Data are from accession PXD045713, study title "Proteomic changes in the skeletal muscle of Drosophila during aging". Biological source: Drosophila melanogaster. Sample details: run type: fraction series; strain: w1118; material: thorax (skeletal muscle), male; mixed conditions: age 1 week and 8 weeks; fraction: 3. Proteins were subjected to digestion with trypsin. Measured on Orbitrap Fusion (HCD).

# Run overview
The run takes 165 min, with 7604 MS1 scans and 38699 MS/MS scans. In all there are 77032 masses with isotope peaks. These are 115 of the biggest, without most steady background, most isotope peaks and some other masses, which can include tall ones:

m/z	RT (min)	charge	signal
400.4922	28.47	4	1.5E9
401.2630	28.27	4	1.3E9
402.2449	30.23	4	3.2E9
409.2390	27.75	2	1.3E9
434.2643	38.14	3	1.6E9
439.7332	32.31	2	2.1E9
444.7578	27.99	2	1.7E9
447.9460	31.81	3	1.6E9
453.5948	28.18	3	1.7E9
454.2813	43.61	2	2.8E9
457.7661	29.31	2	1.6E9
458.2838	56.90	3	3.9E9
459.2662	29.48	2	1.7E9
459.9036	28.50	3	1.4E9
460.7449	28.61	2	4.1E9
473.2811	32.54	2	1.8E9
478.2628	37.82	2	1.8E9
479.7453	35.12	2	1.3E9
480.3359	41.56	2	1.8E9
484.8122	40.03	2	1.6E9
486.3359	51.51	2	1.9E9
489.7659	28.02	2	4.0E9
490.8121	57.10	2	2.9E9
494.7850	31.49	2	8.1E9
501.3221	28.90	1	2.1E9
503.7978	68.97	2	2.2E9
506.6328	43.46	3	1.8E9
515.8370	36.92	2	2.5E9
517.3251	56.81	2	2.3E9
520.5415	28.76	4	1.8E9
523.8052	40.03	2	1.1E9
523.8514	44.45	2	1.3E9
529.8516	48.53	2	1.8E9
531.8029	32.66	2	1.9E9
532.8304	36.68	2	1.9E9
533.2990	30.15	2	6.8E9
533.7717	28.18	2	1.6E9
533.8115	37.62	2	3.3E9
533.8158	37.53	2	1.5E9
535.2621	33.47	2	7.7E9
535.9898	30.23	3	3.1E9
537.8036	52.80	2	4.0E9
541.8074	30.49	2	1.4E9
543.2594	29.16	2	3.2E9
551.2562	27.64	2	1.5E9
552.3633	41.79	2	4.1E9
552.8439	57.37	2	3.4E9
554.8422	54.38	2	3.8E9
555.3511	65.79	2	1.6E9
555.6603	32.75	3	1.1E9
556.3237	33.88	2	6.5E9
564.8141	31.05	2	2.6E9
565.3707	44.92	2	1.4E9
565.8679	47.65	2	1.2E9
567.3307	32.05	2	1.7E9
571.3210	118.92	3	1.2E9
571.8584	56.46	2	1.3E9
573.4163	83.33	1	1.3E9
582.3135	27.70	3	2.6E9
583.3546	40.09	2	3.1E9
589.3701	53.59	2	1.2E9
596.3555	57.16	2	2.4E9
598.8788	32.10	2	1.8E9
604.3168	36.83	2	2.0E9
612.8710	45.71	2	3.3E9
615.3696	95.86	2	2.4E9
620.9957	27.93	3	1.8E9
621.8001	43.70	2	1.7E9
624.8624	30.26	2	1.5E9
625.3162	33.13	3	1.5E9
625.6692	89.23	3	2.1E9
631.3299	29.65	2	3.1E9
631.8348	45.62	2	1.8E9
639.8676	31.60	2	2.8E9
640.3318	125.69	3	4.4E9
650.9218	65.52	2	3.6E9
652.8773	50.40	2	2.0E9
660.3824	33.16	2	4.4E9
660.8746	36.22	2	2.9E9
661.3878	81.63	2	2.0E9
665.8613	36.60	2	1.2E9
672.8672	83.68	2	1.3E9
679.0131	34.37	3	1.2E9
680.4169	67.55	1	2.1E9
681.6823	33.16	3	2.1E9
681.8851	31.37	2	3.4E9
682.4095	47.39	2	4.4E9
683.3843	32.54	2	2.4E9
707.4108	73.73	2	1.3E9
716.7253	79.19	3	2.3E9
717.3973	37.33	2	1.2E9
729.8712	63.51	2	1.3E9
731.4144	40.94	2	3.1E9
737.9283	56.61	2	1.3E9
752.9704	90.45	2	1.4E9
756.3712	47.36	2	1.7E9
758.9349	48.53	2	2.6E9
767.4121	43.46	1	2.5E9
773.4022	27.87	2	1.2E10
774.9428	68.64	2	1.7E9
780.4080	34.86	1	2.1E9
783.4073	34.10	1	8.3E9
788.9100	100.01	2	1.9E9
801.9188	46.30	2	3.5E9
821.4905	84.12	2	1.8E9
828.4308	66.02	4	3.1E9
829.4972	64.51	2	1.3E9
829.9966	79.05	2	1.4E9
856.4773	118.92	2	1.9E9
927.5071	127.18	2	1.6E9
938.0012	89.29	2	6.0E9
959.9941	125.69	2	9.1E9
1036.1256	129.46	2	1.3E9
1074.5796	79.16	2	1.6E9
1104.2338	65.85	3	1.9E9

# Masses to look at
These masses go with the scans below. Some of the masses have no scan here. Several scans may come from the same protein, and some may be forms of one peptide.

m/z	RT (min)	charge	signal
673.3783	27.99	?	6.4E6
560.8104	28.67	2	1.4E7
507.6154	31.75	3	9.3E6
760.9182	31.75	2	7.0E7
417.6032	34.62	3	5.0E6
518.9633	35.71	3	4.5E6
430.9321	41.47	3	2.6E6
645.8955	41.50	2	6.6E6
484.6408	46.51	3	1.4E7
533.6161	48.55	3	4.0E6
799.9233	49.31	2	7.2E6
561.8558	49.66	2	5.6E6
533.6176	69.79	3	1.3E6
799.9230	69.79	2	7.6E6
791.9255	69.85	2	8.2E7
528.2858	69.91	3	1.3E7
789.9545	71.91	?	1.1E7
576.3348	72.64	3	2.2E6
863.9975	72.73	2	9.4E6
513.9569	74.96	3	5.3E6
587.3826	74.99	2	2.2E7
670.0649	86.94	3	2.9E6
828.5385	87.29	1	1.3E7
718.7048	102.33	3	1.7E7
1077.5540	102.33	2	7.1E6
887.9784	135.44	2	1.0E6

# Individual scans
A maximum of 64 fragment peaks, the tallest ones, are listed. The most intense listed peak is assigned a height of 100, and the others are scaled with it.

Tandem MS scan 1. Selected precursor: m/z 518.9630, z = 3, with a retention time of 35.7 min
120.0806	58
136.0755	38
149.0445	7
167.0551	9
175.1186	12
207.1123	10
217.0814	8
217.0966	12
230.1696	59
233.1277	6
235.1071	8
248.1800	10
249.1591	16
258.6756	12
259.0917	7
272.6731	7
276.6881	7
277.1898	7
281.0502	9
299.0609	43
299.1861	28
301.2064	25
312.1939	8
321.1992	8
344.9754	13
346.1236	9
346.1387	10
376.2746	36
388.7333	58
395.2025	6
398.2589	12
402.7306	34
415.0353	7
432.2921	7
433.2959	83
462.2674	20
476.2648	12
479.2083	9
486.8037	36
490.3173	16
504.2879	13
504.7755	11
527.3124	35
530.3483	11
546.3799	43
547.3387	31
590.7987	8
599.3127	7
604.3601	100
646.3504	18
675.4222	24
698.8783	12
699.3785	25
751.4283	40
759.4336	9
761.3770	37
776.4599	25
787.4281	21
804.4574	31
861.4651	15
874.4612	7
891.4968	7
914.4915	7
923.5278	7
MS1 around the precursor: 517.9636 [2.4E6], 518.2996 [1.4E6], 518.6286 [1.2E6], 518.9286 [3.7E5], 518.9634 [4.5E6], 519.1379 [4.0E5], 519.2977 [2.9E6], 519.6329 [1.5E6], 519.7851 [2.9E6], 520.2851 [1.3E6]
Best hit: [TMT6plex]-RGTPYFGGNK[TMT6plex]
Confidence: confident
Lower-ranked matches: n/a
Protein: LD27185p (GstO2, Q7K206)
Fragment annotation: 604.3601 = y4, 230.1696 = tag ion, 120.0806 = immonium F, 751.4283 = y5, 136.0755 = immonium Y, 376.2746 = y1, 527.3124 = b3-NH3, 402.7306 = b5²⁺, 804.4574 = b5, 547.3387 = y3, 776.4599 = a5, 787.4281 = b5-NH3, 490.3173 = y2, 476.2648 = b6²⁺, 504.7755 = b7²⁺, 312.1939 = b4-H2O²⁺, 321.1992 = b4²⁺, 914.4915 = y6, 272.6731 = b3²⁺

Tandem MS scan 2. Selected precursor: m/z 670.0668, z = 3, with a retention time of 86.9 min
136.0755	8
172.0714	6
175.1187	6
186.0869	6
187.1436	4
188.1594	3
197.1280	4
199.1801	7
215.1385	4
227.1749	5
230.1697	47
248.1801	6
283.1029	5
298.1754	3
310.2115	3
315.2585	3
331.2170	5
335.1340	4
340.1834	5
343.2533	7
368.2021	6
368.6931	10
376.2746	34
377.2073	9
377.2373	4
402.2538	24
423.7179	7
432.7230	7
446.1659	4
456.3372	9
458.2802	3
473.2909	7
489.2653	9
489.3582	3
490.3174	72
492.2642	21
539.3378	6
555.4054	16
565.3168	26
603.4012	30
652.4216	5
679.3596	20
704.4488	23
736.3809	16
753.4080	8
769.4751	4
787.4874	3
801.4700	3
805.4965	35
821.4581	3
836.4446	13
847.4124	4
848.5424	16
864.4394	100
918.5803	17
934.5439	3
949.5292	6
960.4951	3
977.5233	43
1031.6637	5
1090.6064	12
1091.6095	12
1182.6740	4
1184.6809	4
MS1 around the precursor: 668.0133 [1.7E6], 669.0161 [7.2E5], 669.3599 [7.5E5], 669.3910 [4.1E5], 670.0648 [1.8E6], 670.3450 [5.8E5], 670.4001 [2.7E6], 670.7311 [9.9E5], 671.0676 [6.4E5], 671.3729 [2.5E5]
Best hit: [TMT6plex]-TAYNGQIIITTINK[TMT6plex]
Confidence: confident
Lower-ranked matches: n/a
Protein: Atypical protein kinase C (aPKC, A1Z9X0)
Fragment annotation: 864.4394 = b6, 490.3174 = y2, 230.1697 = tag ion, 977.5233 = b7, 805.4965 = y5, 376.2746 = y1, 603.4012 = y3, 565.3168 = b3, 402.2538 = b2, 704.4488 = y4, 679.3596 = b4, 918.5803 = y6, 736.3809 = b5, 836.4446 = a6, 1091.6095 = b8 M+1, 1090.6064 = b8, 136.0755 = immonium Y, 473.2909 = y2-NH3, 199.1801 = internal II-CO, 172.0714 = internal NG, 949.5292 = a7, 186.0869 = internal GQ, 331.2170 = b1, 1031.6637 = y7, 227.1749 = internal II, 187.1436 = internal IT-CO, 335.1340 = internal YNG, 215.1385 = internal IT, 847.4124 = b6-NH3, 197.1280 = internal IT-H2O, 960.4951 = b7-NH3, 787.4874 = y5-H2O

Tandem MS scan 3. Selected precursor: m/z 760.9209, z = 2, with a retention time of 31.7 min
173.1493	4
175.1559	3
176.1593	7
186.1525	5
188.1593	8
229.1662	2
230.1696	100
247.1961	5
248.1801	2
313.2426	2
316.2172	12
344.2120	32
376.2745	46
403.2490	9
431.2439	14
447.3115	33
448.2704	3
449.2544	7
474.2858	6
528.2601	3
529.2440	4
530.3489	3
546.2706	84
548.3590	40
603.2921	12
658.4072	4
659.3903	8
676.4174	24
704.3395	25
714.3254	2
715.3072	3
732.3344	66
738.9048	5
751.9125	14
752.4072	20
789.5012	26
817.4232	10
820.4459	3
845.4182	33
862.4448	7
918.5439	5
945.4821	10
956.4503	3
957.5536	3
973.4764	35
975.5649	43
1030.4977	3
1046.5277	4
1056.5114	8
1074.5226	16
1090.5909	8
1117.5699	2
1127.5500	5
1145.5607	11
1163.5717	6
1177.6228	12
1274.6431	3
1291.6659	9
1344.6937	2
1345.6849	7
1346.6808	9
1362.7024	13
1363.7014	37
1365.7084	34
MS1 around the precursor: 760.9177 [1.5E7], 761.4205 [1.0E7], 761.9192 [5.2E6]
Best hit: [TMT6plex]-NSDGELQTAK[TMT6plex]
Confidence: confident
Lower-ranked matches: n/a
Protein: Protein borderless (bdl, Q9U4G1)
Fragment annotation: 230.1696 = tag ion, 546.2706 = b3, 732.3344 = b5, 376.2745 = y1, 975.5649 = y7, 548.3590 = y3, 973.4764 = b7, 447.3115 = y2, 845.4182 = b6, 344.2120 = b1, 789.5012 = y5, 704.3395 = a5, 676.4174 = y4, 752.4072 = prec-NH3²⁺, 1074.5226 = b8, 751.9125 = prec-H2O²⁺, 431.2439 = b2, 316.2172 = a1, 1177.6228 = y9, 603.2921 = b4, 1145.5607 = b9, 817.4232 = a6, 945.4821 = a7, 403.2490 = a2, 1090.5909 = y8, 659.3903 = y4-NH3, 1056.5114 = b8-H2O, 918.5439 = y6, 1127.5500 = b9-H2O, 1046.5277 = a8, 529.2440 = b3-NH3, 658.4072 = y4-H2O, 715.3072 = b5-NH3, 957.5536 = y7-H2O, 528.2601 = b3-H2O, 956.4503 = b7-NH3, 530.3489 = y3-H2O, 1117.5699 = a9, 714.3254 = b5-H2O

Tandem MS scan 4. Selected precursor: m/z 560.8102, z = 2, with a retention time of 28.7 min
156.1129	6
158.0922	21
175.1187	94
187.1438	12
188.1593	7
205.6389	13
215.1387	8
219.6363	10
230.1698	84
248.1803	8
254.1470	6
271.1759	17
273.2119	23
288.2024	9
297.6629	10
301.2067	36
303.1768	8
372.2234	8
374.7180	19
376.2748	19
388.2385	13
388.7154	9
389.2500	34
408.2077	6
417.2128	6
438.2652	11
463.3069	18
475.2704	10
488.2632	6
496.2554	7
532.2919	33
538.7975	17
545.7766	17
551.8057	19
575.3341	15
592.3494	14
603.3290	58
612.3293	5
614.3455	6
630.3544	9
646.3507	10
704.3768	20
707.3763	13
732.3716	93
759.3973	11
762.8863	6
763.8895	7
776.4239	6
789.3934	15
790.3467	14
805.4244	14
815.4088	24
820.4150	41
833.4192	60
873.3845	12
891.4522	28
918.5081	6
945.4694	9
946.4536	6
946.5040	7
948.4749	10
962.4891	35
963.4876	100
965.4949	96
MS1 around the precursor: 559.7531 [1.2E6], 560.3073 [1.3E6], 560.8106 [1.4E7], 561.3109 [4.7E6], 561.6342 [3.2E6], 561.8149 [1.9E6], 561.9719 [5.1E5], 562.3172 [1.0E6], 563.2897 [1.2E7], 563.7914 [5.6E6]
Best hit: [TMT6plex]-ASSGAETLR
Confidence: confident
Lower-ranked matches: n/a
Protein: MAP/microtubule affinity-regulating kinase 3 (par-1, E1JGN0)
Fragment annotation: 175.1187 = y1, 732.3716 = b6, 230.1698 = tag ion, 833.4192 = b7, 603.3290 = b5, 820.4150 = y8, 301.2067 = b1, 389.2500 = y3, 532.2919 = b4, 815.4088 = b7-H2O, 273.2119 = a1, 158.0922 = y1-NH3, 704.3768 = a6, 551.8057 = prec-H2O²⁺, 271.1759 = y2-NH3, 575.3341 = a5, 805.4244 = a7, 388.2385 = b2, 187.1438 = internal TL-CO, 475.2704 = b3, 646.3507 = y6, 288.2024 = y2, 372.2234 = y3-NH3, 215.1387 = internal TL, 946.5040 = b8, 918.5081 = a8

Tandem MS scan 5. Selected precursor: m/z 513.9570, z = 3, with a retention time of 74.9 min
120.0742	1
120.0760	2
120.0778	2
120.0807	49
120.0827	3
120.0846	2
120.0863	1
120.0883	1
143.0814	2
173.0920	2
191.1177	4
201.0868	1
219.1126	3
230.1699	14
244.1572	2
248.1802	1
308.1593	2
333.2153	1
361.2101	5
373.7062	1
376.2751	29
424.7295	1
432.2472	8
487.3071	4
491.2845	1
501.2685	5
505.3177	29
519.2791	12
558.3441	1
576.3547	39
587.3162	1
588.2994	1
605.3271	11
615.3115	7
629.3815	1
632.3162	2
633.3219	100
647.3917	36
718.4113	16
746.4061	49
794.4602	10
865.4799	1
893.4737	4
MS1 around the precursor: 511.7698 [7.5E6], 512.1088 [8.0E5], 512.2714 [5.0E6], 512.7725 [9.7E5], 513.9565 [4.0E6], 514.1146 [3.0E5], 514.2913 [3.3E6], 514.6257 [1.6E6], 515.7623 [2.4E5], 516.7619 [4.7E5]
Best hit: [TMT6plex]-MASNIFAAEK[TMT6plex]
Confidence: confident
Lower-ranked matches: n/a
Protein: Microtubule-associated protein Jupiter (Jupiter, Q9I7K0)
Fragment annotation: 633.3219 = b4, 120.0807 = immonium F, 746.4061 = b5, 576.3547 = y3, 647.3917 = y4, 505.3177 = y2, 376.2751 = y1, 718.4113 = a5, 230.1699 = tag ion, 519.2791 = b3, 605.3271 = a4, 794.4602 = y5, 432.2472 = b2, 615.3115 = b4-H2O, 361.2101 = b1, 501.2685 = b3-H2O, 487.3071 = y2-H2O, 893.4737 = b6, 191.1177 = internal FA-CO, 219.1126 = internal FA, 244.1572 = y2-H2O²⁺, 143.0814 = internal AA, 173.0920 = internal AE-CO, 333.2153 = a1, 491.2845 = a3, 865.4799 = a6, 201.0868 = internal AE, 629.3815 = y4-H2O, 558.3441 = y3-H2O

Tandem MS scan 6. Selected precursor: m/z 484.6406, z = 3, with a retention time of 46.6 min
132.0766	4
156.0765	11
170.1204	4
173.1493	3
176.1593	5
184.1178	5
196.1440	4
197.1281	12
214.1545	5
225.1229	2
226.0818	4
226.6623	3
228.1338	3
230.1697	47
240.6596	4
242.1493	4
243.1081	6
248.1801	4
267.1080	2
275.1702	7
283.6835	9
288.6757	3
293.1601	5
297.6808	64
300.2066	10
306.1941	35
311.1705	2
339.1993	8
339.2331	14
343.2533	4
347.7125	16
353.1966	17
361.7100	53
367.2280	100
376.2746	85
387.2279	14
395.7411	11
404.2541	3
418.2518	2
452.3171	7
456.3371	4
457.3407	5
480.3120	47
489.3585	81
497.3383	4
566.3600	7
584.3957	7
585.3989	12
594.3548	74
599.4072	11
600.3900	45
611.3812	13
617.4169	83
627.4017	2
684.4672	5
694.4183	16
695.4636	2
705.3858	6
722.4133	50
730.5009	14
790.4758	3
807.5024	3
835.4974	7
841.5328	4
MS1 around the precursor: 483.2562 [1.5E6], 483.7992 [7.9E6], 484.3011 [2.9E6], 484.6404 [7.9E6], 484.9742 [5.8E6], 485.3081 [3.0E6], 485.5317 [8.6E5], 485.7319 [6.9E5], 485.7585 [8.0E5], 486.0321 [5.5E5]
Best hit: [TMT6plex]-HINQIQLK[TMT6plex]
Confidence: confident
Lower-ranked matches: n/a
Protein: Nuclear pore complex protein Nup88 (mbo, Q9GYU8)
Fragment annotation: 367.2280 = b1, 376.2746 = y1, 617.4169 = y3, 489.3585 = y2, 594.3548 = b3, 297.6808 = b3²⁺, 361.7100 = b4²⁺, 722.4133 = b4, 480.3120 = b2, 230.1697 = tag ion, 600.3900 = y3-NH3, 353.1966 = b4-NH3²⁺, 694.4183 = a4, 730.5009 = y4, 339.2331 = a1, 599.4072 = y3-H2O, 566.3600 = a3, 835.4974 = b5, 452.3171 = a2, 705.3858 = b4-NH3, 243.1081 = internal NQ, 184.1178 = b1²⁺, 214.1545 = internal QI-CO, 242.1493 = internal QI, 841.5328 = y5-NH3, 240.6596 = b2²⁺, 807.5024 = a5, 228.1338 = internal IN, 288.6757 = b3-H2O²⁺, 418.2518 = b5²⁺

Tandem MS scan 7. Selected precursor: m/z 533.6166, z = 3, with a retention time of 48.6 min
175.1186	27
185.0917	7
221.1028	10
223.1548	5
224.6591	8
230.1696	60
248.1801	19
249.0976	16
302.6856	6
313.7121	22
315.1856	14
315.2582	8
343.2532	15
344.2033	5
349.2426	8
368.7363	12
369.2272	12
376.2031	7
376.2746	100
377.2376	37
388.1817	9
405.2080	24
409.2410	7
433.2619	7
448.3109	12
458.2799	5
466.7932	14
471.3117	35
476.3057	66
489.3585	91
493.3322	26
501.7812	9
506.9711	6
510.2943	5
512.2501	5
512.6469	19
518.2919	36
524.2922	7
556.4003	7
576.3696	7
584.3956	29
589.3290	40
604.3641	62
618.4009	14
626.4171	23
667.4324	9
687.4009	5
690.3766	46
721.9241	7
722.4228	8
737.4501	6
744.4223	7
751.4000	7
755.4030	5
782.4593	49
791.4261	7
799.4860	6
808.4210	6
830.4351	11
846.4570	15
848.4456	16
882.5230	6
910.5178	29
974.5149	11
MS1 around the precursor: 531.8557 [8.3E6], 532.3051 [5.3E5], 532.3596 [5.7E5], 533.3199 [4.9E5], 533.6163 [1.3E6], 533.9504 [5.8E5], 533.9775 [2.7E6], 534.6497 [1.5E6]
Best hit: [TMT6plex]-FVQM[Oxidation]GTTAITER
Confidence: confident
Lower-ranked matches: n/a
Protein: Probable cytochrome P450 6a20 (Cyp6a20, Q9V773)
Fragment annotation: 476.3057 = b2, 604.3641 = b3, 230.1696 = tag ion, 690.3766 = y6, 589.3290 = y5, 377.2376 = b1, 518.2919 = y4, 175.1186 = y1, 405.2080 = y3, 848.4456 = y8, 448.3109 = a2, 830.4351 = y8-H2O, 388.1817 = y3-NH3, 349.2426 = a1, 744.4223 = b5-CH4SO, 576.3696 = a3, 791.4261 = y7, 751.4000 = b4, 808.4210 = b5, 687.4009 = b4-CH4SO

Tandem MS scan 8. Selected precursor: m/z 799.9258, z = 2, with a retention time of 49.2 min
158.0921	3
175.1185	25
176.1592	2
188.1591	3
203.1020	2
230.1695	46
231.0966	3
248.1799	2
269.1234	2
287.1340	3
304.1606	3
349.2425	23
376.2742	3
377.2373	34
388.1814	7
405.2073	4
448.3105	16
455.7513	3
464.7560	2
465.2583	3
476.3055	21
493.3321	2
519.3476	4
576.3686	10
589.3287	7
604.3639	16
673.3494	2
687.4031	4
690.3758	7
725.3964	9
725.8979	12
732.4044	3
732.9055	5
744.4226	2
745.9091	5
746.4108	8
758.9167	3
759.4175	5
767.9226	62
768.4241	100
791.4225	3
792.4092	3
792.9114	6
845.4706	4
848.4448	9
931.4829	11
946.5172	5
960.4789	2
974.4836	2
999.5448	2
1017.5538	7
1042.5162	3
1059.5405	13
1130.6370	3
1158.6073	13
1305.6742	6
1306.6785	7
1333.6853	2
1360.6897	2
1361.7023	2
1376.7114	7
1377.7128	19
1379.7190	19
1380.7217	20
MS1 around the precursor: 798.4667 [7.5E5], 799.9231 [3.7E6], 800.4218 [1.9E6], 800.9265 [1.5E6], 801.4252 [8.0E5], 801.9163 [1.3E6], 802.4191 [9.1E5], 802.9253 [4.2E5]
The same neutral mass as scan 7, at another charge. Shared peaks include that scan's b2, b3, y1, y3, y5, y6, y7 and y8.
Best hit: [TMT6plex]-FVQM[Oxidation]GTTAITER
Confidence: confident
Lower-ranked matches: n/a
Protein: Probable cytochrome P450 6a20 (Cyp6a20, Q9V773)
Fragment annotation: 768.4241 = prec-CH4SO²⁺ M+1, 767.9226 = prec-CH4SO²⁺, 230.1695 = tag ion, 377.2373 = b1, 175.1185 = y1, 349.2425 = a1, 476.3055 = b2, 448.3105 = a2, 604.3639 = b3, 1059.5405 = y10-CH4SO, 1158.6073 = y11-CH4SO, 931.4829 = y9-CH4SO, 576.3686 = a3, 848.4448 = y8, 690.3758 = y6, 589.3287 = y5, 1017.5538 = b8-CH4SO, 388.1814 = y3-NH3, 946.5172 = b7-CH4SO, 687.4031 = b4-CH4SO, 405.2073 = y3, 845.4706 = b6-CH4SO, 304.1606 = y2, 1130.6370 = b9-CH4SO, 791.4225 = y7, 158.0921 = y1-NH3, 287.1340 = y2-NH3, 744.4226 = b5-CH4SO, 673.3494 = y6-NH3

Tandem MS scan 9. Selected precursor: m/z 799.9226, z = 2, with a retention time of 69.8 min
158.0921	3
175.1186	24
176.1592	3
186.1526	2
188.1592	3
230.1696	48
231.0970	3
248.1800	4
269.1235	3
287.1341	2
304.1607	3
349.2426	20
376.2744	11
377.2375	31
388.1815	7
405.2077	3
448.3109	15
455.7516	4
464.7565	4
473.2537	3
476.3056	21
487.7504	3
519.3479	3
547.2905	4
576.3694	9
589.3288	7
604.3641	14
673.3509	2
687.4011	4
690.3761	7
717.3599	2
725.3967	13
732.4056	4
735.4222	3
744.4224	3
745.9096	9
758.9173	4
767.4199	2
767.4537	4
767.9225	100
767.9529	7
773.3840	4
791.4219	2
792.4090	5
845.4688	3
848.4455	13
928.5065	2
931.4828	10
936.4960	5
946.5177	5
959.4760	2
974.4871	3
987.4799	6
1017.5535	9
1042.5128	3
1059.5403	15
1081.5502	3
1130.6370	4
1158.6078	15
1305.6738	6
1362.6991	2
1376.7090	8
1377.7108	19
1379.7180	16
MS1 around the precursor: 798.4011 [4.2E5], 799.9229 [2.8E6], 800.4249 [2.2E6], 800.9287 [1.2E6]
The same neutral mass as scan 7, at another charge, but 21 min later. Shared peaks include scan 7's b2, b3, y1, y3, y5, y6, y7 and y8.
Best hit: [TMT6plex]-FVQM[Oxidation]GTTAITER
Confidence: confident
Lower-ranked matches: n/a
Protein: Probable cytochrome P450 6a20 (Cyp6a20, Q9V773)
Fragment annotation: 767.9225 = prec-CH4SO²⁺, 230.1696 = tag ion, 377.2375 = b1, 175.1186 = y1, 476.3056 = b2, 349.2426 = a1, 1158.6078 = y11-CH4SO, 448.3109 = a2, 1059.5403 = y10-CH4SO, 604.3641 = b3, 848.4455 = y8, 931.4828 = y9-CH4SO, 1017.5535 = b8-CH4SO, 576.3694 = a3, 690.3761 = y6, 388.1815 = y3-NH3, 589.3288 = y5, 946.5177 = b7-CH4SO, 1130.6370 = b9-CH4SO, 687.4011 = b4-CH4SO, 405.2077 = y3, 304.1607 = y2, 158.0921 = y1-NH3, 845.4688 = b6-CH4SO, 744.4224 = b5-CH4SO, 1081.5502 = b8, 287.1341 = y2-NH3, 791.4219 = y7, 673.3509 = y6-NH3

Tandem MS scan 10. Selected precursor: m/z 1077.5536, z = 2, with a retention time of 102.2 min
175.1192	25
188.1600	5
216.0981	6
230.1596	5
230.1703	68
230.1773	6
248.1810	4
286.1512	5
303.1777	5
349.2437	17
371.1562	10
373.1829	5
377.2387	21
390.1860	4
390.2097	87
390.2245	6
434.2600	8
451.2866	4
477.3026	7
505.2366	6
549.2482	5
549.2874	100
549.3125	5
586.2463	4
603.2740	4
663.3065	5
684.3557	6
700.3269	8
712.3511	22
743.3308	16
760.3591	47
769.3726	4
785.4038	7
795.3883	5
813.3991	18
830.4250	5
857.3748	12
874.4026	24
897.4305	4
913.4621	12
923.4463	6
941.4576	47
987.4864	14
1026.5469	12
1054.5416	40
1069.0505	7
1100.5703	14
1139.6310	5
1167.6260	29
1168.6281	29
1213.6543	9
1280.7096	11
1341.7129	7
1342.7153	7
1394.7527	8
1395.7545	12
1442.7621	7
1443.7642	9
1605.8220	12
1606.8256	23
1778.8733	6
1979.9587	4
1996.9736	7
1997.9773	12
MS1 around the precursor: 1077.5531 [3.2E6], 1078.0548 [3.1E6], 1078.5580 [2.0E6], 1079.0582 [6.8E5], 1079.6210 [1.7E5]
Best hit: [TMT6plex]-FGDYTQLLINPGTDSQR
Confidence: confident
Lower-ranked matches: n/a
Protein: Division abnormally delayed protein (dally, Q24114)
Fragment annotation: 549.2874 = b3, 390.2097 = y3, 230.1703 = tag ion, 760.3591 = y7, 941.4576 = b6, 1054.5416 = b7, 1168.6281 = b8 M+1, 1167.6260 = b8, 175.1192 = y1, 874.4026 = y8, 1606.8256 = y14 M+1, 712.3511 = b4, 377.2387 = b1, 813.3991 = b5, 349.2437 = a1, 743.3308 = y7-NH3, 1100.5703 = y10, 987.4864 = y9, 913.4621 = a6, 1605.8220 = y14, 857.3748 = y8-NH3, 1026.5469 = a7, 1395.7545 = b10 M+1, 1280.7096 = b9, 371.1562 = internal PGTD, 1443.7642 = y13 M+1, 1213.6543 = y11, 434.2600 = b2, 1394.7527 = b10, 1069.0505 = prec-NH3²⁺, 1342.7153 = y12 M+1, 785.4038 = a5, 1442.7621 = y13, 1341.7129 = y12, 505.2366 = y4, 684.3557 = a4, 216.0981 = internal SQ, 923.4463 = b6-H2O, 795.3883 = b5-H2O, 286.1512 = y2-NH3, 663.3065 = y6, 1139.6310 = a8, 373.1829 = y3-NH3, 303.1777 = y2, 586.2463 = internal PGTDSQ

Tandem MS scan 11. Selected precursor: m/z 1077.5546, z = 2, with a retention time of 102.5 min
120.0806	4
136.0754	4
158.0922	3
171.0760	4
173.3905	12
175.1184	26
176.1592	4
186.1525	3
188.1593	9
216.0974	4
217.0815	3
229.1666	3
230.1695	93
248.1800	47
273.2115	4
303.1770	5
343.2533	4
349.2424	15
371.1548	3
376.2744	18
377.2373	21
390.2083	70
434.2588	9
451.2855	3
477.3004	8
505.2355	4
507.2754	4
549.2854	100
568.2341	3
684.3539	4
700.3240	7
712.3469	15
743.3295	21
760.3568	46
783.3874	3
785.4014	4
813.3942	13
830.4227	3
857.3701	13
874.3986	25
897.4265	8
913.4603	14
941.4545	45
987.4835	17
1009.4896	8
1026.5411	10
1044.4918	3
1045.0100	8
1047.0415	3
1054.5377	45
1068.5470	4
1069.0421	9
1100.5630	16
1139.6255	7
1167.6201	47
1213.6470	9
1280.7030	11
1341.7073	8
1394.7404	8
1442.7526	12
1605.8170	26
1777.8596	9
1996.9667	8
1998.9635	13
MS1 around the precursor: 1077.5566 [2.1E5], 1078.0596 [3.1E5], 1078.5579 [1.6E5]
The same precursor as scan 10 and at about the same time. Shared peaks include scan 10's y7, y8, y9, y10, y11, y12, y13 and y14.
Best hit: [TMT6plex]-FGDYTQLLINPGTDSQR
Confidence: confident
Lower-ranked matches: n/a
Protein: Division abnormally delayed protein (dally, Q24114)
Fragment annotation: 549.2854 = b3, 230.1695 = tag ion, 390.2083 = y3, 1167.6201 = b8, 760.3568 = y7, 1054.5377 = b7, 941.4545 = b6, 175.1184 = y1, 1605.8170 = y14, 874.3986 = y8, 743.3295 = y7-NH3, 377.2373 = b1, 987.4835 = y9, 1100.5630 = y10, 712.3469 = b4, 349.2424 = a1, 913.4603 = a6, 857.3701 = y8-NH3, 813.3942 = b5, 1442.7526 = y13, 1280.7030 = b9, 1026.5411 = a7, 1777.8596 = y16, 1069.0421 = prec-NH3²⁺, 1213.6470 = y11, 434.2588 = b2, 1394.7404 = b10, 1341.7073 = y12, 1139.6255 = a8, 303.1770 = y2, 785.4014 = a5, 120.0806 = immonium F, 1068.5470 = prec-H2O²⁺, 505.2355 = y4, 136.0754 = immonium Y, 684.3539 = a4, 216.0974 = internal SQ, 371.1548 = internal PGTD, 217.0815 = internal TD, 158.0922 = y1-NH3

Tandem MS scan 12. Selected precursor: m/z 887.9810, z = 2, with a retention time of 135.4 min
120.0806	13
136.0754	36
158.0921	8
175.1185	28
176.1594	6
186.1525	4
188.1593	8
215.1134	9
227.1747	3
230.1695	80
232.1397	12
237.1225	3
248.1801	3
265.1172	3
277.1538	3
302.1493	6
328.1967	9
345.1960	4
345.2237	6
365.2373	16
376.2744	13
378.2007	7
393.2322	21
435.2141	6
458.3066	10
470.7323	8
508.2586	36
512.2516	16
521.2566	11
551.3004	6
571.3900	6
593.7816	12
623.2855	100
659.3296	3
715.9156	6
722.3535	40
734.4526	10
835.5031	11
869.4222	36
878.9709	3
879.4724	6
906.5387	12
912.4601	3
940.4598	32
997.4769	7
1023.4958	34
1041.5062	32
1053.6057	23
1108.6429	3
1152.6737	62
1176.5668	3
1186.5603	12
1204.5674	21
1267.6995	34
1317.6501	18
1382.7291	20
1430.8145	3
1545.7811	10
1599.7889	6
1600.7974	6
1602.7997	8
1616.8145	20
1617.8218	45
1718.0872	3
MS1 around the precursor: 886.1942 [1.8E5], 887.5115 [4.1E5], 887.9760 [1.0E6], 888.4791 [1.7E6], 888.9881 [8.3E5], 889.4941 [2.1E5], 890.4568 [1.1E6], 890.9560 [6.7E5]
Best hit: [TMT6plex]-YDDVFATYLLLGR
Confidence: confident
Lower-ranked matches: n/a
Protein: MAP/microtubule affinity-regulating kinase 3 (par-1, E1JGN0)
Fragment annotation: 623.2855 = b3, 230.1695 = tag ion, 1152.6737 = y10, 722.3535 = b4, 508.2586 = b2, 136.0754 = immonium Y, 869.4222 = b5, 1267.6995 = y11, 1023.4958 = b7-H2O, 1041.5062 = b7, 940.4598 = b6, 175.1185 = y1, 1053.6057 = y9, 1204.5674 = b8, 393.2322 = b1, 1382.7291 = y12, 1317.6501 = b9, 365.2373 = a1, 120.0806 = immonium F, 1186.5603 = b8-H2O, 232.1397 = y2, 906.5387 = y8, 835.5031 = y7, 734.4526 = y6, 458.3066 = y4, 328.1967 = y3-NH3, 215.1134 = y2-NH3, 158.0921 = y1-NH3, 378.2007 = internal TYL, 879.4724 = prec-NH3²⁺, 571.3900 = y5, 345.2237 = y3, 277.1538 = internal YL, 1176.5668 = a8, 878.9709 = prec-H2O²⁺, 227.1747 = internal LL, 237.1225 = internal TY-CO, 265.1172 = internal TY, 912.4601 = a6

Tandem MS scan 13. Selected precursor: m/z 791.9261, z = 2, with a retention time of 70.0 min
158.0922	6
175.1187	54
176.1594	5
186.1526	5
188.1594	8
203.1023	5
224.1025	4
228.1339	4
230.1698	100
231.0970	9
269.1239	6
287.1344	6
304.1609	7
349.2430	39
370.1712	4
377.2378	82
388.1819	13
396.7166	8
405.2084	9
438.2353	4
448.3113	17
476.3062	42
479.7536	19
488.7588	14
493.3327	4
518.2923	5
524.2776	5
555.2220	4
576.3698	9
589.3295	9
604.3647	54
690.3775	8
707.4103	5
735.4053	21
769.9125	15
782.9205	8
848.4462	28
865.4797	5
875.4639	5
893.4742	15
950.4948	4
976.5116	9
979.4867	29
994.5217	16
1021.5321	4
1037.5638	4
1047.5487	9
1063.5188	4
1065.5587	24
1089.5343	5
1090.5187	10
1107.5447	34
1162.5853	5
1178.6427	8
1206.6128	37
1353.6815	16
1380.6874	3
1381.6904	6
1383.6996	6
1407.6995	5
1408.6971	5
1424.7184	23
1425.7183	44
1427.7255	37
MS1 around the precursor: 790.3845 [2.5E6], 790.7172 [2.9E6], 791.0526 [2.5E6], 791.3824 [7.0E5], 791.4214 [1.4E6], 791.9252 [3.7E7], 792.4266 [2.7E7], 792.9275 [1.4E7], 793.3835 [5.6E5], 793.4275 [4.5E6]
Against scan 7, the neutral mass is about 15.99 Da lighter. Recurring here: that scan's b2, b3, y1, y3, y4, y5, y6 and y8. Shifted by that mass: scan 7's b4 to 735.4053.
Best hit: [TMT6plex]-FVQMGTTAITER
Confidence: confident
Lower-ranked matches: n/a
Protein: Probable cytochrome P450 6a20 (Cyp6a20, Q9V773)
Fragment annotation: 230.1698 = tag ion, 377.2378 = b1, 604.3647 = b3, 175.1187 = y1, 476.3062 = b2, 349.2430 = a1, 1206.6128 = y11, 1107.5447 = y10, 979.4867 = y9, 848.4462 = y8, 1065.5587 = b8, 735.4053 = b4, 448.3113 = a2, 994.5217 = b7, 893.4742 = b6, 388.1819 = y3-NH3, 1090.5187 = y10-NH3, 1047.5487 = b8-H2O, 405.2084 = y3, 976.5116 = b7-H2O, 231.0970 = internal TE, 589.3295 = y5, 576.3698 = a3, 690.3775 = y6, 782.9205 = prec-H2O²⁺, 1178.6427 = b9, 304.1609 = y2, 158.0922 = y1-NH3, 287.1344 = y2-NH3, 875.4639 = b6-H2O, 518.2923 = y4, 203.1023 = internal TT, 865.4797 = a6, 1089.5343 = y10-H2O, 707.4103 = a4, 228.1339 = internal VQ, 1037.5638 = a8

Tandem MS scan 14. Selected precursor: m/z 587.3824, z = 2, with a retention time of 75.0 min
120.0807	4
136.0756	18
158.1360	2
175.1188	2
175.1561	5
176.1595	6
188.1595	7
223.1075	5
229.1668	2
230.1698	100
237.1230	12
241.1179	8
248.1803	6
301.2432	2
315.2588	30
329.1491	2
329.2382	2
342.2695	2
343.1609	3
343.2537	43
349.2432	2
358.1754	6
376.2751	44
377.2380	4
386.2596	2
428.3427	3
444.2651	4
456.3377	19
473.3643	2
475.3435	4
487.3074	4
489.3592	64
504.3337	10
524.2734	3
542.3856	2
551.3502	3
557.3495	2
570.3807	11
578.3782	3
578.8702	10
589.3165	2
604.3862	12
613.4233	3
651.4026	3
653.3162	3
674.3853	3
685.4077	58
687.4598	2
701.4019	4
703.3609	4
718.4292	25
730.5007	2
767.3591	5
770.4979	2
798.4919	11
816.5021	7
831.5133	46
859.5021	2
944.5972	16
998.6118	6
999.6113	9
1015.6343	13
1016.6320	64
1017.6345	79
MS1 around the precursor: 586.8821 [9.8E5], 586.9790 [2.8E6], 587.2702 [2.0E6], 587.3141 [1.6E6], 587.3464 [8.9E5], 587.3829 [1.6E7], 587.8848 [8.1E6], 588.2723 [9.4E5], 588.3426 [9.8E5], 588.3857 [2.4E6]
Best hit: [TMT6plex]-VDLLGAK[TMT6plex]
Confidence: possible
Lower-ranked matches: n/a
Protein: Mitochondrial ribosome-associated GTPase 1 (CG17141, Q9VCU5), if the peptide is right
Fragment annotation: 230.1698 = tag ion, 376.2751 = y1, 798.4919 = b6, 504.3337 = y3, 578.8702 = prec-NH3²⁺, 444.2651 = b2, 487.3074 = y3-NH3, 578.3782 = prec-H2O²⁺, 329.2382 = b1, 730.5007 = y5, 770.4979 = a6, 557.3495 = b3, 301.2432 = a1

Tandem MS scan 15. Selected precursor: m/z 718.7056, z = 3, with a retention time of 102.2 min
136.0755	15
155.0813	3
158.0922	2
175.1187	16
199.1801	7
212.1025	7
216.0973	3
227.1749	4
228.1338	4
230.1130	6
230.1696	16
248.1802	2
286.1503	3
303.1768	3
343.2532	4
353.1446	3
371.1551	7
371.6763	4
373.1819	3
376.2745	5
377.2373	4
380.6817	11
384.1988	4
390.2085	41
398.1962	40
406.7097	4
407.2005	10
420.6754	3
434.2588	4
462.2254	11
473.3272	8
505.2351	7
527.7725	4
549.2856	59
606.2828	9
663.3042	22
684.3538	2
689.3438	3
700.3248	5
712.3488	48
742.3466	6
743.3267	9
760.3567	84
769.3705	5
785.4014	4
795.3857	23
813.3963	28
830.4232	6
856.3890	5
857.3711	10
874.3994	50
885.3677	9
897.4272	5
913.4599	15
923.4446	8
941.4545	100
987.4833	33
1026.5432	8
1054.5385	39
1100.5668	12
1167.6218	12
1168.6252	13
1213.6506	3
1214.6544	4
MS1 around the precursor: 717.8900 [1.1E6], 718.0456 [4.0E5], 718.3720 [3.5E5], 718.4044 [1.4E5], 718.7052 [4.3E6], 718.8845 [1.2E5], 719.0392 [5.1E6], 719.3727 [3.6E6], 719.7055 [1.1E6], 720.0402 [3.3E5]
Same neutral mass as scan 11, in a different charge state and at about the same time. The peaks in common include that scan's y2, y3, y4, y7, y8, y9, y10 and y11.
Best hit: [TMT6plex]-FGDYTQLLINPGTDSQR
Confidence: confident
Lower-ranked matches: n/a
Protein: Division abnormally delayed protein (dally, Q24114)
Fragment annotation: 941.4545 = b6, 760.3567 = y7, 549.2856 = b3, 874.3994 = y8, 712.3488 = b4, 390.2085 = y3, 1054.5385 = b7, 987.4833 = y9, 813.3963 = b5, 795.3857 = b5-H2O, 663.3042 = y6, 175.1187 = y1, 230.1696 = tag ion, 136.0755 = immonium Y, 913.4599 = a6, 1168.6252 = b8 M+1, 1167.6218 = b8, 1100.5668 = y10, 380.6817 = y7²⁺, 857.3711 = y8-NH3, 743.3267 = y7-NH3, 606.2828 = y5, 1026.5432 = a7, 923.4446 = b6-H2O, 212.1025 = internal NP, 505.2351 = y4, 371.1551 = internal PGTD, 199.1801 = internal LL-CO, 230.1130 = internal TQ, 742.3466 = y7-H2O, 856.3890 = y8-H2O, 785.4014 = a5, 377.2373 = b1, 227.1749 = internal LL, 371.6763 = y7-H2O²⁺, 228.1338 = internal IN, 1214.6544 = y11 M+1, 434.2588 = b2, 303.1768 = y2, 1213.6506 = y11, 373.1819 = y3-NH3, 155.0813 = internal PG, 216.0973 = internal SQ, 286.1503 = y2-NH3, 684.3538 = a4, 158.0922 = y1-NH3

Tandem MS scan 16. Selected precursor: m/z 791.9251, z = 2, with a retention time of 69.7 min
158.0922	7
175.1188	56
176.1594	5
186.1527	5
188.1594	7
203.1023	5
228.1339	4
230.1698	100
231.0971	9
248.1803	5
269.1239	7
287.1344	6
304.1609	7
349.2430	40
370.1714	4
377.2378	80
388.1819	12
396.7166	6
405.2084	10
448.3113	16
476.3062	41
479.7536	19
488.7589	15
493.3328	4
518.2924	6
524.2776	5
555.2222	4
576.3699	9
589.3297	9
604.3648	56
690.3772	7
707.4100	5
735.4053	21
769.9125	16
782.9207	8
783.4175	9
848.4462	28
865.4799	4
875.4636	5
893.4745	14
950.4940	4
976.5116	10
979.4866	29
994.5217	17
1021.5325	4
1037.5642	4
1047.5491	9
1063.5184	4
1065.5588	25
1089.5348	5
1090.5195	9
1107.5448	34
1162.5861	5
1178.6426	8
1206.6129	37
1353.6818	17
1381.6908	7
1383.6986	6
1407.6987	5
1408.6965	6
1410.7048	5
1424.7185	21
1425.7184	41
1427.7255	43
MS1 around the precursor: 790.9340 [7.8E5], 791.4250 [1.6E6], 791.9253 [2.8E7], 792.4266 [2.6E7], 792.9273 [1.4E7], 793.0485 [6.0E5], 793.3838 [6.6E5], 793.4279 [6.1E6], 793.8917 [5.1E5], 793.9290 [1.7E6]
The same precursor as scan 13 and at about the same time. The peaks in common include scan 13's y3, y4, y5, y6, y8, y9, y10 and y11.
Best hit: [TMT6plex]-FVQMGTTAITER
Confidence: confident
Lower-ranked matches: n/a
Protein: Probable cytochrome P450 6a20 (Cyp6a20, Q9V773)
Fragment annotation: 230.1698 = tag ion, 377.2378 = b1, 175.1188 = y1, 604.3648 = b3, 476.3062 = b2, 349.2430 = a1, 1206.6129 = y11, 1107.5448 = y10, 979.4866 = y9, 848.4462 = y8, 1065.5588 = b8, 735.4053 = b4, 994.5217 = b7, 448.3113 = a2, 893.4745 = b6, 388.1819 = y3-NH3, 976.5116 = b7-H2O, 405.2084 = y3, 1047.5491 = b8-H2O, 576.3699 = a3, 589.3297 = y5, 783.4175 = prec-NH3²⁺, 1090.5195 = y10-NH3, 231.0971 = internal TE, 782.9207 = prec-H2O²⁺, 1178.6426 = b9, 158.0922 = y1-NH3, 304.1609 = y2, 690.3772 = y6, 287.1344 = y2-NH3, 518.2924 = y4, 875.4636 = b6-H2O, 707.4100 = a4, 1089.5348 = y10-H2O, 203.1023 = internal TT, 865.4799 = a6, 1037.5642 = a8, 228.1339 = internal VQ

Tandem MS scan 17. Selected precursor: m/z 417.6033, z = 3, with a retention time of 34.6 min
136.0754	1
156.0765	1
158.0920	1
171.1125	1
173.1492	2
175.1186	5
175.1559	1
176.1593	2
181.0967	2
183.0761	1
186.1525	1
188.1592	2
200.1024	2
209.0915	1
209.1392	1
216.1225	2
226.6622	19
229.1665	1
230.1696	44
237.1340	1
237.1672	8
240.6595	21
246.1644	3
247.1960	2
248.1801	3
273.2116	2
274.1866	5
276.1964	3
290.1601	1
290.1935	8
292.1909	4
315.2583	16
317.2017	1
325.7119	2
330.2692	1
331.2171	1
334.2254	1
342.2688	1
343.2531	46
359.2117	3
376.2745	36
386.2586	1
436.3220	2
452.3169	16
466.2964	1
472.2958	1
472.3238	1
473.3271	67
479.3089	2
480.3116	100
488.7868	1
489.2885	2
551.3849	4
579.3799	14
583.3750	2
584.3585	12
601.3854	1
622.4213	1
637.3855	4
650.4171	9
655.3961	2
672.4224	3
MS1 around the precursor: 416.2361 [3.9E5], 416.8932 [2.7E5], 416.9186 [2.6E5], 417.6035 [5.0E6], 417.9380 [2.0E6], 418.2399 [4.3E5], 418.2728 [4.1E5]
Best hit: [TMT6plex]-IHVAQPK[TMT6plex]
Confidence: confident
Lower-ranked matches: n/a
Protein: Curly Su (cysu, Q9VEJ9)
Fragment annotation: 480.3116 = b2, 473.3271 = y2, 343.2531 = b1, 230.1696 = tag ion, 376.2745 = y1, 240.6595 = b2²⁺, 315.2583 = a1, 452.3169 = a2, 579.3799 = b3, 584.3585 = y3-NH3, 650.4171 = b4, 237.1672 = y2²⁺, 290.1935 = b3²⁺, 551.3849 = a3, 672.4224 = y4, 325.7119 = b4²⁺, 583.3750 = y3-H2O, 200.1024 = internal AQ, 655.3961 = y4-NH3, 601.3854 = y3, 171.1125 = internal VA, 622.4213 = a4, 209.1392 = internal HV-CO, 237.1340 = internal HV

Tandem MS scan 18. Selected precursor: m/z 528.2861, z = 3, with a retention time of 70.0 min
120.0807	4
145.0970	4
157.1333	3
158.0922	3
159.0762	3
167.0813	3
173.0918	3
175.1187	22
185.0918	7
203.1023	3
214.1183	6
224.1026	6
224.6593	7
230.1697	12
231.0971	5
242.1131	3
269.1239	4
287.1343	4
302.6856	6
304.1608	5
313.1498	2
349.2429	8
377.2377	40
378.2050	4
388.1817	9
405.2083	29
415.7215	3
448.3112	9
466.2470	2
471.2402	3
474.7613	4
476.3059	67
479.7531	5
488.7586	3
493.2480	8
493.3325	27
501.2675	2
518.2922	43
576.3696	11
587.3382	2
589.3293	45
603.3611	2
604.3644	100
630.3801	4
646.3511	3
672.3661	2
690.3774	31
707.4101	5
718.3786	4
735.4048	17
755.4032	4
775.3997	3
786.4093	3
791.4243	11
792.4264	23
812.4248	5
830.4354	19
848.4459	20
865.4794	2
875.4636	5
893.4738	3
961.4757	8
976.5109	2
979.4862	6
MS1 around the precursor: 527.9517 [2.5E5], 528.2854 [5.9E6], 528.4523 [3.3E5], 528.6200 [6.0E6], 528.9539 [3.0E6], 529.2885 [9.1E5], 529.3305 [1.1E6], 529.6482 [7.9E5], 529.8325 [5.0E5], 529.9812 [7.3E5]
Same neutral mass as scan 16, in a different charge state and at about the same time. The peaks in common include scan 16's y1, y2, y3, y4, y5, y6, y8 and y9.
Best hit: [TMT6plex]-FVQMGTTAITER
Confidence: confident
Lower-ranked matches: n/a
Protein: Probable cytochrome P450 6a20 (Cyp6a20, Q9V773)
Fragment annotation: 604.3644 = b3, 476.3059 = b2, 589.3293 = y5, 518.2922 = y4, 377.2377 = b1, 690.3774 = y6, 405.2083 = y3, 792.4264 = b5, 175.1187 = y1, 848.4459 = y8, 830.4354 = y8-H2O, 735.4048 = b4, 230.1697 = tag ion, 791.4243 = y7, 576.3696 = a3, 448.3112 = a2, 388.1817 = y3-NH3, 349.2429 = a1, 961.4757 = y9-H2O, 185.0918 = internal TT-H2O, 979.4862 = y9, 304.1608 = y2, 875.4636 = b6-H2O, 231.0971 = internal TE, 707.4101 = a4, 120.0807 = immonium F, 287.1343 = y2-NH3, 145.0970 = internal TA-CO, 718.3786 = b4-NH3, 775.3997 = b5-NH3, 203.1023 = internal TT, 893.4738 = b6, 158.0922 = y1-NH3, 173.0918 = internal TA, 159.0762 = internal GT, 415.7215 = y8-H2O²⁺, 672.3661 = y6-H2O, 587.3382 = b3-NH3, 501.2675 = y4-NH3, 865.4794 = a6, 976.5109 = b7-H2O

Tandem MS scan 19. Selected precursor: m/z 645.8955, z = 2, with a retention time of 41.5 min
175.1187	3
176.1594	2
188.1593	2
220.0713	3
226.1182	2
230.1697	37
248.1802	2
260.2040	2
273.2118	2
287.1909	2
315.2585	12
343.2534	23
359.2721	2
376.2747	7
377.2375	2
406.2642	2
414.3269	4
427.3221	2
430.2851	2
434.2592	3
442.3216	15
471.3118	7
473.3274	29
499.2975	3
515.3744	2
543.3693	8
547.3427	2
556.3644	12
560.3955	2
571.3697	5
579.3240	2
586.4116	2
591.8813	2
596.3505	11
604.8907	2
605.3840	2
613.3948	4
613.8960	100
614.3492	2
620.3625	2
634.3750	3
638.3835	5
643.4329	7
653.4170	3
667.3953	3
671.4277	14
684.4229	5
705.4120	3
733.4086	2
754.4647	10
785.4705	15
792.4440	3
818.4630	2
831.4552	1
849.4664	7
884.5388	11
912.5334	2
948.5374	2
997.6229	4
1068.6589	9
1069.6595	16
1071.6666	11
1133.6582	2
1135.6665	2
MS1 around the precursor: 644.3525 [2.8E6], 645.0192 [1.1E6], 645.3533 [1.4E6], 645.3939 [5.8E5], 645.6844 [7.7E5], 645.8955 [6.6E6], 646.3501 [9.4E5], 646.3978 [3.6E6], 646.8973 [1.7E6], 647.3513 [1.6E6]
Best hit: [TMT6plex]-LVTQM[Oxidation]PK[TMT6plex]
Confidence: confident
Lower-ranked matches: n/a
Protein: GH20621p (Jhbp13, Q9VK12)
Fragment annotation: 613.8960 = prec-CH4SO²⁺, 230.1697 = tag ion, 473.3274 = y2, 343.2534 = b1, 442.3216 = b2, 785.4705 = y5-CH4SO, 671.4277 = b4, 556.3644 = y3-CH4SO, 315.2585 = a1, 884.5388 = y6-CH4SO, 754.4647 = b5-CH4SO, 543.3693 = b3, 643.4329 = a4, 376.2747 = y1, 849.4664 = y5, 684.4229 = y4-CH4SO, 414.3269 = a2, 653.4170 = b4-H2O, 818.4630 = b5, 948.5374 = y6, 515.3744 = a3, 620.3625 = y3, 831.4552 = y5-H2O

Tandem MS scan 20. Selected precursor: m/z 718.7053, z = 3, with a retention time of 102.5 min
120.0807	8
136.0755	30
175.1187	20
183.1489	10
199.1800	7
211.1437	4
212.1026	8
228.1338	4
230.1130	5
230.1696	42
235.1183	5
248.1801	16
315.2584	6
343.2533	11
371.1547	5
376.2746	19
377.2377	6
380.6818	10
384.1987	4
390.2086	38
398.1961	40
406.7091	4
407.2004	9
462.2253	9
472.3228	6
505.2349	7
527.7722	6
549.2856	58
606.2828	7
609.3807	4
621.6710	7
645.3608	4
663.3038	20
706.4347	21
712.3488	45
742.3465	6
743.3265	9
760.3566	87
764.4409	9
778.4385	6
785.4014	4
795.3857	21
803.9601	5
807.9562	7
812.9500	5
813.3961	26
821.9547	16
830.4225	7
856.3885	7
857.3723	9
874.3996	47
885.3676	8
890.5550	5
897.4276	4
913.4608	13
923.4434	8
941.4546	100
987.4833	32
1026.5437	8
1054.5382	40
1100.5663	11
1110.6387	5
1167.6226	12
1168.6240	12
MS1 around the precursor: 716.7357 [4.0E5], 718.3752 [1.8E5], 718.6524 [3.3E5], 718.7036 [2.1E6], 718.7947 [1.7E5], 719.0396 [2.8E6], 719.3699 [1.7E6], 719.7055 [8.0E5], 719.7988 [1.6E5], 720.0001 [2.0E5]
The same neutral mass as scan 11, at another charge and at about the same time. The peaks in common include scan 11's b8, y1, y3, y4, y7, y8, y9 and y10.
Best hit: [TMT6plex]-FGDYTQLLINPGTDSQR
Confidence: confident
Lower-ranked matches: n/a
Protein: Division abnormally delayed protein (dally, Q24114)
Fragment annotation: 941.4546 = b6, 760.3566 = y7, 549.2856 = b3, 874.3996 = y8, 712.3488 = b4, 230.1696 = tag ion, 1054.5382 = b7, 390.2086 = y3, 987.4833 = y9, 136.0755 = immonium Y, 813.3961 = b5, 795.3857 = b5-H2O, 175.1187 = y1, 663.3038 = y6, 913.4608 = a6, 1168.6240 = b8 M+1, 1167.6226 = b8, 1100.5663 = y10, 380.6818 = y7²⁺, 857.3723 = y8-NH3, 743.3265 = y7-NH3, 1026.5437 = a7, 212.1026 = internal NP, 120.0807 = immonium F, 923.4434 = b6-H2O, 606.2828 = y5, 505.2349 = y4, 856.3885 = y8-H2O, 742.3465 = y7-H2O, 377.2377 = b1, 371.1547 = internal PGTD, 230.1130 = internal TQ, 785.4014 = a5, 228.1338 = internal IN

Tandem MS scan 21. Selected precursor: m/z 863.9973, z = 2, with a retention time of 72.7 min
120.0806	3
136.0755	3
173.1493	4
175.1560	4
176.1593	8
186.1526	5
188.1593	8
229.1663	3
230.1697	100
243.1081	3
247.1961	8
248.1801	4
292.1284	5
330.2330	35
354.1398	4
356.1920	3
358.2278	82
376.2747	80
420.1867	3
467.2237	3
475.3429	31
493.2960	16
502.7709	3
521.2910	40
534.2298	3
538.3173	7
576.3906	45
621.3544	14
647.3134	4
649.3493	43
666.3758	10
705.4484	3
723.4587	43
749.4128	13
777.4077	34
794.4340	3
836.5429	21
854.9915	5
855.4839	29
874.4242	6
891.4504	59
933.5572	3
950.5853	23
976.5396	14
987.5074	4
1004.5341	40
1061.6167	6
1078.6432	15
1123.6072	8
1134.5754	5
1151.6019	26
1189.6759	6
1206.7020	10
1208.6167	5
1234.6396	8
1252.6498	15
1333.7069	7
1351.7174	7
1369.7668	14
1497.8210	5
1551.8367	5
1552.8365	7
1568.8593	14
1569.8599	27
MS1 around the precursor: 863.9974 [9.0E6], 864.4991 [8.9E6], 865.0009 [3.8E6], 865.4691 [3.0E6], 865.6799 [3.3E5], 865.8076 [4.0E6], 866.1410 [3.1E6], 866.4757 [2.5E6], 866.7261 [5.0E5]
Best hit: [TMT6plex]-QYQQNLFTVK[TMT6plex]
Confidence: confident
Lower-ranked matches: n/a
Protein: Proton-coupled zinc antiporter SLC30A9, mitochondrial (ZnT49B, A1Z936)
Fragment annotation: 230.1697 = tag ion, 358.2278 = b1, 376.2747 = y1, 891.4504 = b5, 576.3906 = y3, 723.4587 = y4, 649.3493 = b3, 521.2910 = b2, 1004.5341 = b6, 330.2330 = a1, 777.4077 = b4, 475.3429 = y2, 855.4839 = prec-NH3²⁺, 1151.6019 = b7, 950.5853 = y6, 836.5429 = y5, 493.2960 = a2, 1252.6498 = b8, 1078.6432 = y7, 976.5396 = a6, 1369.7668 = y9, 621.3544 = a3, 749.4128 = a4, 1206.7020 = y8, 1234.6396 = b8-H2O, 1123.6072 = a7, 1351.7174 = b9, 1333.7069 = b9-H2O, 1061.6167 = y7-NH3, 1189.6759 = y8-NH3, 874.4242 = b5-NH3, 854.9915 = prec-H2O²⁺, 292.1284 = internal YQ, 1134.5754 = b7-NH3, 987.5074 = b6-NH3, 356.1920 = internal QNL, 933.5572 = y6-NH3, 705.4484 = y4-H2O, 120.0806 = immonium F, 420.1867 = internal YQQ, 534.2298 = internal YQQN, 243.1081 = internal QN, 136.0755 = immonium Y

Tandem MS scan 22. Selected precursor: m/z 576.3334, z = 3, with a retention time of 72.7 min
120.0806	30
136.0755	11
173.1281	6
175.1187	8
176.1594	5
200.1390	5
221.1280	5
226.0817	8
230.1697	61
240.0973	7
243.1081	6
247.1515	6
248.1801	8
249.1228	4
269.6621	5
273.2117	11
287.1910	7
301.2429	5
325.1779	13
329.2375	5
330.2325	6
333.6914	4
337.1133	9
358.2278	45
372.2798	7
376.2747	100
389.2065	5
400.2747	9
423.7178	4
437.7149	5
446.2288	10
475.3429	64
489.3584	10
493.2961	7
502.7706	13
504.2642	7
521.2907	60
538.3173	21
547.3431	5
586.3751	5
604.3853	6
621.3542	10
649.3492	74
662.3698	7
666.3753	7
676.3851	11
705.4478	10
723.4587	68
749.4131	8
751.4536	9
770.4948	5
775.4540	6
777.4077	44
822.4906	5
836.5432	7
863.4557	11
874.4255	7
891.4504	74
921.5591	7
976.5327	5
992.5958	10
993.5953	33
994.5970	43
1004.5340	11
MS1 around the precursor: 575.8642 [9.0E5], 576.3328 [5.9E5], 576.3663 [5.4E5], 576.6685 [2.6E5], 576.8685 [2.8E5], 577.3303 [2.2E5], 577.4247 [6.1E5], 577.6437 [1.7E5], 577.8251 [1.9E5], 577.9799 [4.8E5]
Same neutral mass as scan 21, in a different charge state and at about the same time. The peaks in common include scan 21's b3, b4, b5, b6, y1, y2, y4 and y5.
Best hit: [TMT6plex]-QYQQNLFTVK[TMT6plex]
Confidence: confident
Lower-ranked matches: n/a
Protein: Proton-coupled zinc antiporter SLC30A9, mitochondrial (ZnT49B, A1Z936)
Fragment annotation: 376.2747 = y1, 649.3492 = b3, 891.4504 = b5, 723.4587 = y4, 475.3429 = y2, 230.1697 = tag ion, 521.2907 = b2, 358.2278 = b1, 777.4077 = b4, 120.0806 = immonium F, 1004.5340 = b6, 863.4557 = a5, 136.0755 = immonium Y, 676.3851 = y9-H2O²⁺, 705.4478 = y4-H2O, 621.3542 = a3, 749.4131 = a4, 504.2642 = b2-NH3, 493.2961 = a2, 874.4255 = b5-NH3, 836.5432 = y5, 243.1081 = internal QN, 330.2325 = a1, 976.5327 = a6, 221.1280 = internal FT-CO, 249.1228 = internal FT

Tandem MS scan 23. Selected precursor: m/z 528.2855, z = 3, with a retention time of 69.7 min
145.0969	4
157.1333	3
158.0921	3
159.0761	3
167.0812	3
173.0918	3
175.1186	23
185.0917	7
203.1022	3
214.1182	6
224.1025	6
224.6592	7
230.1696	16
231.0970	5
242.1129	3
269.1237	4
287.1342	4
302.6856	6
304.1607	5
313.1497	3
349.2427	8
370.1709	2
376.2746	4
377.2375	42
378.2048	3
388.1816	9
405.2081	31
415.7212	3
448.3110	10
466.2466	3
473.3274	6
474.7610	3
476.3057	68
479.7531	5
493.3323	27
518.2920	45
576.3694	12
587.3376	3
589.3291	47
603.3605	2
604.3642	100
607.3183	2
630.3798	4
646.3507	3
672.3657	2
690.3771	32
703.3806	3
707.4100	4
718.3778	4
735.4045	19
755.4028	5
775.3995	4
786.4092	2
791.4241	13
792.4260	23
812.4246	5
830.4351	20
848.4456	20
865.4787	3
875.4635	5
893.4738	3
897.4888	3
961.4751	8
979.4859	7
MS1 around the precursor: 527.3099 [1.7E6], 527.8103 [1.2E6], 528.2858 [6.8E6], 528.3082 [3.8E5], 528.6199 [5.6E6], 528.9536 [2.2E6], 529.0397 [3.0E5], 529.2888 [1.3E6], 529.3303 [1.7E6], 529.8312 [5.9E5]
Same neutral mass as scan 16, at another charge and at about the same time. Shared peaks include scan 16's y1, y2, y3, y4, y5, y6, y8 and y9.
Best hit: [TMT6plex]-FVQMGTTAITER
Confidence: confident
Lower-ranked matches: n/a
Protein: Probable cytochrome P450 6a20 (Cyp6a20, Q9V773)
Fragment annotation: 604.3642 = b3, 476.3057 = b2, 589.3291 = y5, 518.2920 = y4, 377.2375 = b1, 690.3771 = y6, 405.2081 = y3, 792.4260 = b5, 175.1186 = y1, 830.4351 = y8-H2O, 848.4456 = y8, 735.4045 = b4, 230.1696 = tag ion, 791.4241 = y7, 576.3694 = a3, 448.3110 = a2, 388.1816 = y3-NH3, 961.4751 = y9-H2O, 349.2427 = a1, 185.0917 = internal TT-H2O, 979.4859 = y9, 875.4635 = b6-H2O, 231.0970 = internal TE, 304.1607 = y2, 707.4100 = a4, 718.3778 = b4-NH3, 287.1342 = y2-NH3, 145.0969 = internal TA-CO, 775.3995 = b5-NH3, 158.0921 = y1-NH3, 203.1022 = internal TT, 893.4738 = b6, 173.0918 = internal TA, 159.0761 = internal GT, 415.7212 = y8-H2O²⁺, 865.4787 = a6, 587.3376 = b3-NH3, 672.3657 = y6-H2O

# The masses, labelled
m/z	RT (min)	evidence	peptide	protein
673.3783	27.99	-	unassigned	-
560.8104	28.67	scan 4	[TMT6plex]-ASSGAETLR	par-1
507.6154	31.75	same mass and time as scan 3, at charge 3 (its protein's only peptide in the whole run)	[TMT6plex]-NSDGELQTAK[TMT6plex]	bdl (rests on one peptide)
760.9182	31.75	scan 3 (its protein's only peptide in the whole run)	[TMT6plex]-NSDGELQTAK[TMT6plex]	bdl (rests on one peptide)
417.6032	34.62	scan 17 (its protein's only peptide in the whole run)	[TMT6plex]-IHVAQPK[TMT6plex]	cysu (rests on one peptide)
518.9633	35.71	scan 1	[TMT6plex]-RGTPYFGGNK[TMT6plex]	GstO2
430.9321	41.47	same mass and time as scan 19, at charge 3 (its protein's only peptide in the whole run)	[TMT6plex]-LVTQM[Oxidation]PK[TMT6plex]	Jhbp13 (rests on one peptide)
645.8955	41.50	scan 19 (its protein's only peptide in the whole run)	[TMT6plex]-LVTQM[Oxidation]PK[TMT6plex]	Jhbp13 (rests on one peptide)
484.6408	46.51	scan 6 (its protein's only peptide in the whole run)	[TMT6plex]-HINQIQLK[TMT6plex]	mbo (rests on one peptide)
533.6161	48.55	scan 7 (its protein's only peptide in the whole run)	[TMT6plex]-FVQM[Oxidation]GTTAITER	Cyp6a20 (rests on one peptide)
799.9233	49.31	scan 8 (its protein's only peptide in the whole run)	[TMT6plex]-FVQM[Oxidation]GTTAITER	Cyp6a20 (rests on one peptide)
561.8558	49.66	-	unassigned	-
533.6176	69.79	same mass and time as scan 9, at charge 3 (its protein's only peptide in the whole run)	[TMT6plex]-FVQM[Oxidation]GTTAITER	Cyp6a20 (rests on one peptide)
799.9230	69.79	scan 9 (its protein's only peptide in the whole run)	[TMT6plex]-FVQM[Oxidation]GTTAITER	Cyp6a20 (rests on one peptide)
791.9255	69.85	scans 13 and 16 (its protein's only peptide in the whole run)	[TMT6plex]-FVQMGTTAITER	Cyp6a20 (rests on one peptide)
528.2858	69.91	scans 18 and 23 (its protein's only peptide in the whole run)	[TMT6plex]-FVQMGTTAITER	Cyp6a20 (rests on one peptide)
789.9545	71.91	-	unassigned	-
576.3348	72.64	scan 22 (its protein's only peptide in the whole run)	[TMT6plex]-QYQQNLFTVK[TMT6plex]	ZnT49B (rests on one peptide)
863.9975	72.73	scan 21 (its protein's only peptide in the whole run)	[TMT6plex]-QYQQNLFTVK[TMT6plex]	ZnT49B (rests on one peptide)
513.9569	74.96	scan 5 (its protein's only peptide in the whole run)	[TMT6plex]-MASNIFAAEK[TMT6plex]	Jupiter (rests on one peptide)
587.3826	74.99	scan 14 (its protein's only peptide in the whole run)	[TMT6plex]-VDLLGAK[TMT6plex] (uncertain)	CG17141, if the peptide is right (rests on one peptide)
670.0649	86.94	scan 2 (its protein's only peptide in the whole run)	[TMT6plex]-TAYNGQIIITTINK[TMT6plex]	aPKC (rests on one peptide)
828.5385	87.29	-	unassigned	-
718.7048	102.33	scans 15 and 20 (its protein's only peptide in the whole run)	[TMT6plex]-FGDYTQLLINPGTDSQR	dally (rests on one peptide)
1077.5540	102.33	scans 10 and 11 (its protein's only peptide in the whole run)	[TMT6plex]-FGDYTQLLINPGTDSQR	dally (rests on one peptide)
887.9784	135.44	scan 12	[TMT6plex]-YDDVFATYLLLGR	par-1

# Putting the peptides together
- Scans 4 and 12: 2 peptides of MAP/microtubule affinity-regulating kinase 3 (par-1, E1JGN0). These scans cover residues 782-794 and 852-860 of its 1141 residues.